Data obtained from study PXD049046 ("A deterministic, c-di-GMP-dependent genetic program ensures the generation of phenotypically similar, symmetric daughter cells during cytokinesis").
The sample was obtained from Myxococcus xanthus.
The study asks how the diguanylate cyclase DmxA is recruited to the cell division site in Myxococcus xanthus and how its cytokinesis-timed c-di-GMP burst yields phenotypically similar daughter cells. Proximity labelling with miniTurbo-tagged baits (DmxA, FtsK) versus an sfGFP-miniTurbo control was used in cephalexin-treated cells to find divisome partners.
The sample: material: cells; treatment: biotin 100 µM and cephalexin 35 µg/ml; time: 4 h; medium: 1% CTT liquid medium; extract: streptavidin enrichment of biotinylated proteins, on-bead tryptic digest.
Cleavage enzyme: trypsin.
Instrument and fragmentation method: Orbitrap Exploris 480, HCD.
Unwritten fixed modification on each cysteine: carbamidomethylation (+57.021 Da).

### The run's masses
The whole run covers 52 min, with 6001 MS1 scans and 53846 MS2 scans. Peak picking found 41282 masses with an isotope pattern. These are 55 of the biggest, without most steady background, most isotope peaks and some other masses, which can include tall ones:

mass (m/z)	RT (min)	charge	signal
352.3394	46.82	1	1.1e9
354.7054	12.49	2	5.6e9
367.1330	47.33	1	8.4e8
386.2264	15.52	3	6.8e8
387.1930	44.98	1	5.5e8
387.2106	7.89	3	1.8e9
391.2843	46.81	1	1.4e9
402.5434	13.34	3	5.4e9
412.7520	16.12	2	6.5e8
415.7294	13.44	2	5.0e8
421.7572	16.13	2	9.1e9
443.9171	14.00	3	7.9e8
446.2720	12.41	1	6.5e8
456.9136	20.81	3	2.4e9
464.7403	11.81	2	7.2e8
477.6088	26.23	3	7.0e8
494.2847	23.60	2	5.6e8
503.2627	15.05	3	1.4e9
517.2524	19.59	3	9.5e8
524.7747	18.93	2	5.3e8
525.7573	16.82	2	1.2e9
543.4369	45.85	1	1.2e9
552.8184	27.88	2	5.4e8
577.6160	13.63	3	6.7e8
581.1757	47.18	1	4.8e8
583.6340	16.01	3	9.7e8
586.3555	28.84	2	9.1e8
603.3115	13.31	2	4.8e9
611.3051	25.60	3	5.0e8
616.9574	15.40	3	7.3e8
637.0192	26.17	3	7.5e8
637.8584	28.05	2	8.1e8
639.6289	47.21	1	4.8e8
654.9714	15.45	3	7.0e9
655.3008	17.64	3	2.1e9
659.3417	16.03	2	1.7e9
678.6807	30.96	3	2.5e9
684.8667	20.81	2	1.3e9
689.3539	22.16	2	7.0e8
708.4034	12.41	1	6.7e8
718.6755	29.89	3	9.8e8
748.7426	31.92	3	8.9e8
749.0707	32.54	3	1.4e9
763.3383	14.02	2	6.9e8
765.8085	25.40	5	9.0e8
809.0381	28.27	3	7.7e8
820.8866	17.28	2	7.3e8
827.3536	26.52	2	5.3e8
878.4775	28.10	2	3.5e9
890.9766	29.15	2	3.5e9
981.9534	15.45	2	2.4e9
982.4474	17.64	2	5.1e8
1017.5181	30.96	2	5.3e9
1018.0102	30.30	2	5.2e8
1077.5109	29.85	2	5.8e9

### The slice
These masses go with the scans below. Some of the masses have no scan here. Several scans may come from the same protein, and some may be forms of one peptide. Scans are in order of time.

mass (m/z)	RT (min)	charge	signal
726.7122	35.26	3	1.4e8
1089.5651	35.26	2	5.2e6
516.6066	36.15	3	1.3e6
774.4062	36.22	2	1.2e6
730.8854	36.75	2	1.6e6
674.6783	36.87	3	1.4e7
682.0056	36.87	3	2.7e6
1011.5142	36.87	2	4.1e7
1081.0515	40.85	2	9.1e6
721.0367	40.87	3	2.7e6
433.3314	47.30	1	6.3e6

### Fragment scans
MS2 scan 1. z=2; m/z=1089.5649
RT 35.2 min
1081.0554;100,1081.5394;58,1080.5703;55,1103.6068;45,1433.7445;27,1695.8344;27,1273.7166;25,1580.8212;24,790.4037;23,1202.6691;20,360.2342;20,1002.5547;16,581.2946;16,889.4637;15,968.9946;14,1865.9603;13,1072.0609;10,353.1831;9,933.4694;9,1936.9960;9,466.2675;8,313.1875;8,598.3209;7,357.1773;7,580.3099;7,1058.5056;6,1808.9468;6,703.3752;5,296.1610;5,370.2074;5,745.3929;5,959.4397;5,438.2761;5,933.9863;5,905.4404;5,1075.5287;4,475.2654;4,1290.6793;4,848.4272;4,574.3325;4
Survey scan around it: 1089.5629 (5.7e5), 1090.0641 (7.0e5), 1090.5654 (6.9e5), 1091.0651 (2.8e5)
Explained peaks: b3-NH3 at 296.1610, b3 at 313.1875, b4-NH3 at 353.1831, internal-AGLD at 357.1773, y3 at 360.2342, b4 at 370.2074, b5-NH3 at 466.2675, y4 at 475.2654, y5 at 574.3325, b6-H2O at 580.3099, b6-NH3 at 581.2946, b6 at 598.3209, y6 at 703.3752, b7 at 745.3929, y7 at 790.4037, y15²⁺ at 848.4272, y8 at 889.4637, y17²⁺ at 933.4694, b9-NH3 at 959.4397, y18²⁺ at 968.9946, y9 at 1002.5547, b10-NH3 at 1058.5056, b10 at 1075.5287, precursor-H2O²⁺ at 1080.5703, precursor-NH3²⁺ at 1081.0554, y10 at 1103.6068, y11 at 1202.6691, y12 at 1273.7166, y13 at 1433.7445, y14 at 1580.8212, y15 at 1695.8344, y16 at 1808.9468, y17 at 1865.9603, y18 at 1936.9960
What it could be: {"QLAGLDFCAVTLVSEVDGKR": "99%"}
From: diguanylate cyclase (MXAN_3705, Q1D632)

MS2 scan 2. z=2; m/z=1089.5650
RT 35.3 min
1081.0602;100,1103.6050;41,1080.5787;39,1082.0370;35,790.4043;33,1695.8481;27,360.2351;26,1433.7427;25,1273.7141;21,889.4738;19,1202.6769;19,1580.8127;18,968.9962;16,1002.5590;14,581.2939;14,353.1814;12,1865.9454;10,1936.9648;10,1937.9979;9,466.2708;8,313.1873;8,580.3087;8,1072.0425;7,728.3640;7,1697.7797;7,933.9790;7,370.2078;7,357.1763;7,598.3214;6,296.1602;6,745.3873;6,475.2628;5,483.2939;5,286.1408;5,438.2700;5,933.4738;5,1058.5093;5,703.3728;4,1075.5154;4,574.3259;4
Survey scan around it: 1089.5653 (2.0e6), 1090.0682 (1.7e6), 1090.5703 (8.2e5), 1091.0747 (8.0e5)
The same precursor as scan 1 and at about the same time. The peaks in common include scan 1's y12, y13, y14, y15, y17, y17²⁺, y18 and y18²⁺.
Explained peaks: internal-GLD at 286.1408, b3-NH3 at 296.1602, b3 at 313.1873, b4-NH3 at 353.1814, internal-AGLD at 357.1763, y3 at 360.2351, b4 at 370.2078, b5-NH3 at 466.2708, y4 at 475.2628, b5 at 483.2939, y5 at 574.3259, b6-H2O at 580.3087, b6-NH3 at 581.2939, b6 at 598.3214, y6 at 703.3728, b7-NH3 at 728.3640, b7 at 745.3873, y7 at 790.4043, y8 at 889.4738, y17²⁺ at 933.4738, y17²⁺ 13C at 933.9790, y18²⁺ at 968.9962, y9 at 1002.5590, b10-NH3 at 1058.5093, b10 at 1075.5154, precursor-NH3²⁺ at 1081.0602, y10 at 1103.6050, y11 at 1202.6769, y12 at 1273.7141, y13 at 1433.7427, y14 at 1580.8127, y15 at 1695.8481, y17 at 1865.9454, y18 at 1936.9648
What it could be: {"QLAGLDFCAVTLVSEVDGKR": "99%"}
From: diguanylate cyclase (MXAN_3705, Q1D632)

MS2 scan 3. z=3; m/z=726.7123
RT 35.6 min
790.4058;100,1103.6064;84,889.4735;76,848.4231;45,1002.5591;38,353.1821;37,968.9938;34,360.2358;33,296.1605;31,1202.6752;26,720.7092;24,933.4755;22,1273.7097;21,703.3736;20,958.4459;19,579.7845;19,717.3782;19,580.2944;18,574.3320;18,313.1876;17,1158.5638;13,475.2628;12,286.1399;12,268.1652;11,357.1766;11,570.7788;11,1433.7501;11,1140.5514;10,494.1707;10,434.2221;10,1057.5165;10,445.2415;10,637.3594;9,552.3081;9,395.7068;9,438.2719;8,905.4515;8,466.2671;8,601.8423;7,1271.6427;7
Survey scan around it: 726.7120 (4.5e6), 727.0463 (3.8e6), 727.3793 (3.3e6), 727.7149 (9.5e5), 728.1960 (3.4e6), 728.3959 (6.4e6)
The same neutral mass as scan 1, at another charge and at about the same time. Shared peaks include that scan's y9, y10, y11, y12, y13, y15²⁺, y17²⁺ and y18²⁺.
Explained peaks: internal-GLD at 286.1399, b3-NH3 at 296.1605, b3 at 313.1876, b4-NH3 at 353.1821, internal-AGLD at 357.1766, y3 at 360.2358, y7²⁺ at 395.7068, y8²⁺ at 445.2415, b5-NH3 at 466.2671, y4 at 475.2628, internal-DFCA at 494.1707, y10²⁺ at 552.3081, y5 at 574.3320, y11²⁺ at 601.8423, y12²⁺ at 637.3594, y6 at 703.3736, y13²⁺ at 717.3782, precursor-H2O³⁺ at 720.7092, y7 at 790.4058, y15²⁺ at 848.4231, y8 at 889.4735, y17²⁺ at 933.4755, b9-H2O at 958.4459, y18²⁺ at 968.9938, y9 at 1002.5591, b10-H2O at 1057.5165, y10 at 1103.6064, b11-H2O at 1158.5638, y11 at 1202.6752, b12-H2O at 1271.6427, y12 at 1273.7097, y13 at 1433.7501
What it could be: {"QLAGLDFCAVTLVSEVDGKR": "99%"}
From: diguanylate cyclase (MXAN_3705, Q1D632)

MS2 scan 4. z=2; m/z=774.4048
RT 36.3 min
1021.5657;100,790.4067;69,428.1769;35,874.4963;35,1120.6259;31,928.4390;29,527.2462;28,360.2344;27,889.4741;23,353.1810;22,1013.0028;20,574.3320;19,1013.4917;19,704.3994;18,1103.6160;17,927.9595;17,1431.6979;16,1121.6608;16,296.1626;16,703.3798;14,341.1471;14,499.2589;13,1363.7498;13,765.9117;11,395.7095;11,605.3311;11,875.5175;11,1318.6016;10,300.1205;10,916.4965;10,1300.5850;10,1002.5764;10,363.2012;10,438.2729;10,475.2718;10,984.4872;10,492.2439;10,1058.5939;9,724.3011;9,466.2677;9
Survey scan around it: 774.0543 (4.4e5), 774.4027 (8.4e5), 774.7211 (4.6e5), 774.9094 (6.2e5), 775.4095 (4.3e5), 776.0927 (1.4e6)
Explained peaks: b3 at 300.1205, internal-PDQ at 341.1471, y3 at 363.2012, b4 at 428.1769, y4 at 492.2439, b5 at 527.2462, y5 at 605.3311, y6 at 704.3994, y8 at 874.4963, y9 at 1021.5657, y10-NH3 at 1103.6160, y10 at 1120.6259
What it could be: {"SPDQVFVAVLESTR": "99%"}
From: diguanylate cyclase (MXAN_3705, Q1D632)

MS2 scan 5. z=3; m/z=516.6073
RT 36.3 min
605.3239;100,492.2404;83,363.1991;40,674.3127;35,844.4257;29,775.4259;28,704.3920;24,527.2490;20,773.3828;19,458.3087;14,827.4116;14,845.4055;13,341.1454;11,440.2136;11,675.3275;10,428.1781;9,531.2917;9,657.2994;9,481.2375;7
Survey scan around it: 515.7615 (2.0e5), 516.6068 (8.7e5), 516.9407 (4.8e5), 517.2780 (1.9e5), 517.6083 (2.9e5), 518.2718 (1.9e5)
Same neutral mass as scan 4, at another charge and at about the same time. Shared peaks include that scan's b4, b5, y3, y4, y5 and y6.
Explained peaks: internal-PDQ at 341.1454, y3 at 363.1991, b4 at 428.1781, internal-PDQV at 440.2136, y4 at 492.2404, b5 at 527.2490, y5 at 605.3239, b6 at 674.3127, y6 at 704.3920, b7 at 773.3828, y7 at 775.4259, b8 at 844.4257
What it could be: {"SPDQVFVAVLESTR": "99%"}
From: diguanylate cyclase (MXAN_3705, Q1D632)

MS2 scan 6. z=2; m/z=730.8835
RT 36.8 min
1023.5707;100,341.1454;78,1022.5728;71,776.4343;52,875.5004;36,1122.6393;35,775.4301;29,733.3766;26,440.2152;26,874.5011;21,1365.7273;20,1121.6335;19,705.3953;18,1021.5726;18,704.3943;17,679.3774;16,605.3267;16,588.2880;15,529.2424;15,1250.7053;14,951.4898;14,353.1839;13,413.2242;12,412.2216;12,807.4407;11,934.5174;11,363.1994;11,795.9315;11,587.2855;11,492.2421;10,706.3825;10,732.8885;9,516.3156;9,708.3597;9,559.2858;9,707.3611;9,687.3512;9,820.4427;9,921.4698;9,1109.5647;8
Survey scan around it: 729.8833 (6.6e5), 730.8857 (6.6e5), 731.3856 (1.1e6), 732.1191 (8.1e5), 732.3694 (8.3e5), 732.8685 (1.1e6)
Against scan 4, this peptide measures about 87.04 Da lighter. The peaks in common include that scan's y3, y4, y5, y6, y8 and y9. Moved by the same mass: that scan's b5 to 440.2152 (b4 here).
Explained peaks: b3 at 341.1454, y3 at 363.1994, a4 at 412.2216, b4 at 440.2152, y4 at 492.2421, a5 at 559.2858, b5 at 587.2855, y5 at 605.3267, y6 at 704.3943, y7 at 775.4301, y8 at 874.5011, y9 at 1021.5726
What it could be: {"PDQVFVAVLESTR": "90%"}
From: diguanylate cyclase (MXAN_3705, Q1D632)

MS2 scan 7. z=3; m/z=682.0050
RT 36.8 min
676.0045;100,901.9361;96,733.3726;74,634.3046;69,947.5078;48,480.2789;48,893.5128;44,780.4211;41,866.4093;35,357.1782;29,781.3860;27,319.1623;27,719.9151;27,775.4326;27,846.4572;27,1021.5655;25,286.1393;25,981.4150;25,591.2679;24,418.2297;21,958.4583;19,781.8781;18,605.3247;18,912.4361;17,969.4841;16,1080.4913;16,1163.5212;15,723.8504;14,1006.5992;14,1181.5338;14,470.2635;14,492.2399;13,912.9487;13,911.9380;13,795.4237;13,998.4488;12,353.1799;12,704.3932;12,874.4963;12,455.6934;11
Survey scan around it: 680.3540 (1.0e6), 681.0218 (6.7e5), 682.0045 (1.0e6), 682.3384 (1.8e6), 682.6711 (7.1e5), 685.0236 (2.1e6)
Explained peaks: y3 at 319.1623, b4-NH3 at 353.1799, y4 at 418.2297, y6 at 634.3046, precursor-H2O³⁺ at 676.0045, y7 at 733.3726, y8 at 846.4572, y16²⁺ at 866.4093, y17²⁺ at 901.9361, y9 at 947.5078, b9-NH3 at 981.4150, b9 at 998.4488, b10-NH3 at 1080.4913, b11-NH3 at 1181.5338
What it could be: {"QLAGLDFCAVTLVSEVDGK and a sodium ion in place of a proton (+21.982 Da), position not fixed by the fragments": "90%"}
From: diguanylate cyclase (MXAN_3705, Q1D632)

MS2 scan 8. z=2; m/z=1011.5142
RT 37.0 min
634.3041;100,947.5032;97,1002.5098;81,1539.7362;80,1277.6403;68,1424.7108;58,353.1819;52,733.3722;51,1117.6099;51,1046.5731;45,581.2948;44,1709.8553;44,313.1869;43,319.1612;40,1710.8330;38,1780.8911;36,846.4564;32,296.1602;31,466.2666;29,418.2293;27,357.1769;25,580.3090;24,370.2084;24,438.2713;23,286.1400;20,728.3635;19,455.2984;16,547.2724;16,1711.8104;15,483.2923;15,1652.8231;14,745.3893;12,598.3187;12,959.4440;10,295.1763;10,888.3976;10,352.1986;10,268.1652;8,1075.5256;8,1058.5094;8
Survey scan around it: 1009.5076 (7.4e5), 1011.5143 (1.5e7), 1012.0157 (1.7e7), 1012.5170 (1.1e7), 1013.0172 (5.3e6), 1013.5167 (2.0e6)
Against scan 7, this peptide measures about 21.98 Da lighter. Recurring here: that scan's y3, y4, y6, y7, y8 and y9.
Explained peaks: internal-GLD at 286.1400, b3-H2O at 295.1763, b3-NH3 at 296.1602, b3 at 313.1869, y3 at 319.1612, b4-H2O at 352.1986, b4-NH3 at 353.1819, internal-AGLD at 357.1769, b4 at 370.2084, y4 at 418.2293, a5 at 455.2984, b5-NH3 at 466.2666, b5 at 483.2923, y5 at 547.2724, b6-H2O at 580.3090, b6-NH3 at 581.2948, b6 at 598.3187, y6 at 634.3041, b7-NH3 at 728.3635, y7 at 733.3722, b7 at 745.3893, y8 at 846.4564, b8-NH3 at 888.3976, y9 at 947.5032, precursor-H2O²⁺ at 1002.5098, y10 at 1046.5731, b10 at 1075.5256, y11 at 1117.6099, y12 at 1277.6403, y13 at 1424.7108, y14 at 1539.7362, y15 at 1652.8231, y16 at 1709.8553, y17 at 1780.8911
What it could be: {"QLAGLDFCAVTLVSEVDGK": "99%"}
From: diguanylate cyclase (MXAN_3705, Q1D632)

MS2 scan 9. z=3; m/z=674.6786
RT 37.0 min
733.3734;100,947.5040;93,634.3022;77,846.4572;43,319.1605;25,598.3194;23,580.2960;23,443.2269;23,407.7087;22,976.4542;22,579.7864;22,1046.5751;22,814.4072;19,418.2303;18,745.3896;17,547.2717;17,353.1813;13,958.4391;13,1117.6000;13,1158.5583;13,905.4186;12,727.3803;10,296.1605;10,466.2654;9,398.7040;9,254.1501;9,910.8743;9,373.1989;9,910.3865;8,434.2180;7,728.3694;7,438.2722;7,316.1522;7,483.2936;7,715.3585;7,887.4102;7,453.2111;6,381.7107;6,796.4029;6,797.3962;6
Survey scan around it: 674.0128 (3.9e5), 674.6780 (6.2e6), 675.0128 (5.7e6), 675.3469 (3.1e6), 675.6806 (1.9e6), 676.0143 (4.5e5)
Same neutral mass as scan 8, at another charge and at about the same time. The peaks in common include that scan's y4, y5, y6, y7, y8, y9, y10 and y11.
Explained peaks: b3-NH3 at 296.1605, internal-VSE at 316.1522, y3 at 319.1605, b4-NH3 at 353.1813, y4 at 418.2303, b5-NH3 at 466.2654, b5 at 483.2936, y5 at 547.2717, b6 at 598.3194, y6 at 634.3022, y7-H2O at 715.3585, b7-H2O at 727.3803, b7-NH3 at 728.3694, y7 at 733.3734, b7 at 745.3896, y8 at 846.4572, b8-H2O at 887.4102, b8 at 905.4186, y9 at 947.5040, b9-H2O at 958.4391, b9 at 976.4542, y10 at 1046.5751, y11 at 1117.6000, b11-H2O at 1158.5583
What it could be: {"QLAGLDFCAVTLVSEVDGK": "99%"}
From: diguanylate cyclase (MXAN_3705, Q1D632)

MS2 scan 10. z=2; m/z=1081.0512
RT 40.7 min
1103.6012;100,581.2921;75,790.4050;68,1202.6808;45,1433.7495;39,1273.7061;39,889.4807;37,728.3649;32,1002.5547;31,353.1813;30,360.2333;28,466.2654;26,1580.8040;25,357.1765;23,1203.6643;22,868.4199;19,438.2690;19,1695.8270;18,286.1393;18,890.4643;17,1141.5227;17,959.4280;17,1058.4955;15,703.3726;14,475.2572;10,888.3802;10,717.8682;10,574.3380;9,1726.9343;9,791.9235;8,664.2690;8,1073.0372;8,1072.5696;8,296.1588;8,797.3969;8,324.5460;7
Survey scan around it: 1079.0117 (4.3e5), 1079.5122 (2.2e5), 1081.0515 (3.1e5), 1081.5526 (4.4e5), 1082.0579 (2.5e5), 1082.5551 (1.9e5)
Against scan 3, the neutral mass is about 17.03 Da lighter. The peaks in common include that scan's y6, y7, y8, y9, y10, y11, y12 and y13. Moved by the same mass: scan 3's b3 to 296.1588.
Explained peaks: internal-GLD at 286.1393, b3 at 296.1588, b4 at 353.1813, internal-AGLD at 357.1765, y3 at 360.2333, a5 at 438.2690, b5 at 466.2654, y4 at 475.2572, y5 at 574.3380, b6 at 581.2921, y6 at 703.3726, b7 at 728.3649, y7 at 790.4050, b8 at 888.3802, y8 at 889.4807, b9 at 959.4280, y9 at 1002.5547, b10 at 1058.4955, y10 at 1103.6012, b11-H2O at 1141.5227, y11 at 1202.6808, y12 at 1273.7061, y13 at 1433.7495, y14 at 1580.8040, y15 at 1695.8270
What it could be: {"[Gln->pyro-Glu]-QLAGLDFCAVTLVSEVDGKR": "99%"}
From: diguanylate cyclase (MXAN_3705, Q1D632)

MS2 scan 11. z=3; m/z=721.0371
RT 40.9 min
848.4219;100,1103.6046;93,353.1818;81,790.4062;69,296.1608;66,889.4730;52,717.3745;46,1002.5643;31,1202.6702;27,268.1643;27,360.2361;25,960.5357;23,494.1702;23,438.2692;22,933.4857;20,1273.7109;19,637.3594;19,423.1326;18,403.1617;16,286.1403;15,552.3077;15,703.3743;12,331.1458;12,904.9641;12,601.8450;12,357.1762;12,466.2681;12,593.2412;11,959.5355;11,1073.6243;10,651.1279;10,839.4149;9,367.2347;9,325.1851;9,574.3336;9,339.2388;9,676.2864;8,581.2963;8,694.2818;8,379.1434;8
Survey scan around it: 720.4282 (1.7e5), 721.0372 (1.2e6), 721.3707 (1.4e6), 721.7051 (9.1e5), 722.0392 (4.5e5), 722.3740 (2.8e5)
Same neutral mass as scan 10, in a different charge state and at about the same time. The peaks in common include that scan's y5, y6, y7, y8, y9, y10, y11 and y12.
Explained peaks: a3 at 268.1643, internal-GLD at 286.1403, b3 at 296.1608, a4 at 325.1851, internal-CAV at 331.1458, b4 at 353.1818, internal-AGLD at 357.1762, y3 at 360.2361, internal-FCA at 379.1434, internal-DFC at 423.1326, a5 at 438.2692, b5 at 466.2681, internal-DFCA at 494.1702, y10²⁺ at 552.3077, y5 at 574.3336, b6 at 581.2963, y11²⁺ at 601.8450, y12²⁺ at 637.3594, y6 at 703.3743, y13²⁺ at 717.3745, y7 at 790.4062, y15-H2O²⁺ at 839.4149, y15²⁺ at 848.4219, y8 at 889.4730, y16²⁺ at 904.9641, y9 at 1002.5643, y10 at 1103.6046, y11 at 1202.6702, y12 at 1273.7109
What it could be: {"[Gln->pyro-Glu]-QLAGLDFCAVTLVSEVDGKR": "99%"}
From: diguanylate cyclase (MXAN_3705, Q1D632)

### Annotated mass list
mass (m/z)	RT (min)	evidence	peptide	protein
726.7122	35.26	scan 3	QLAGLDFCAVTLVSEVDGKR	diguanylate cyclase (Q1D632)
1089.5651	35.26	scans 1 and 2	QLAGLDFCAVTLVSEVDGKR	diguanylate cyclase (Q1D632)
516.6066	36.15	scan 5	SPDQVFVAVLESTR	diguanylate cyclase (Q1D632)
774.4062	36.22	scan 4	SPDQVFVAVLESTR	diguanylate cyclase (Q1D632)
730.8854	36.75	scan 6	PDQVFVAVLESTR	diguanylate cyclase (Q1D632)
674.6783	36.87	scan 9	QLAGLDFCAVTLVSEVDGK	diguanylate cyclase (Q1D632)
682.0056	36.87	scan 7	QLAGLDFCAVTLVSEVDGK plus a sodium ion in place of a proton (+21.982 Da), site not determined	diguanylate cyclase (Q1D632)
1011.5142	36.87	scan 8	QLAGLDFCAVTLVSEVDGK	diguanylate cyclase (Q1D632)
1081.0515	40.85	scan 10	[Gln->pyro-Glu]-QLAGLDFCAVTLVSEVDGKR	diguanylate cyclase (Q1D632)
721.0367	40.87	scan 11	[Gln->pyro-Glu]-QLAGLDFCAVTLVSEVDGKR	diguanylate cyclase (Q1D632)
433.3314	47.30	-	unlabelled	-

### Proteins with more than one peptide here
- Scans 1, 2, 3, 4, 5, 6, 7, 8, 9, 10 and 11: 4 peptides of diguanylate cyclase (MXAN_3705, Q1D632). These scans cover residues 378-411 of its 710 residues.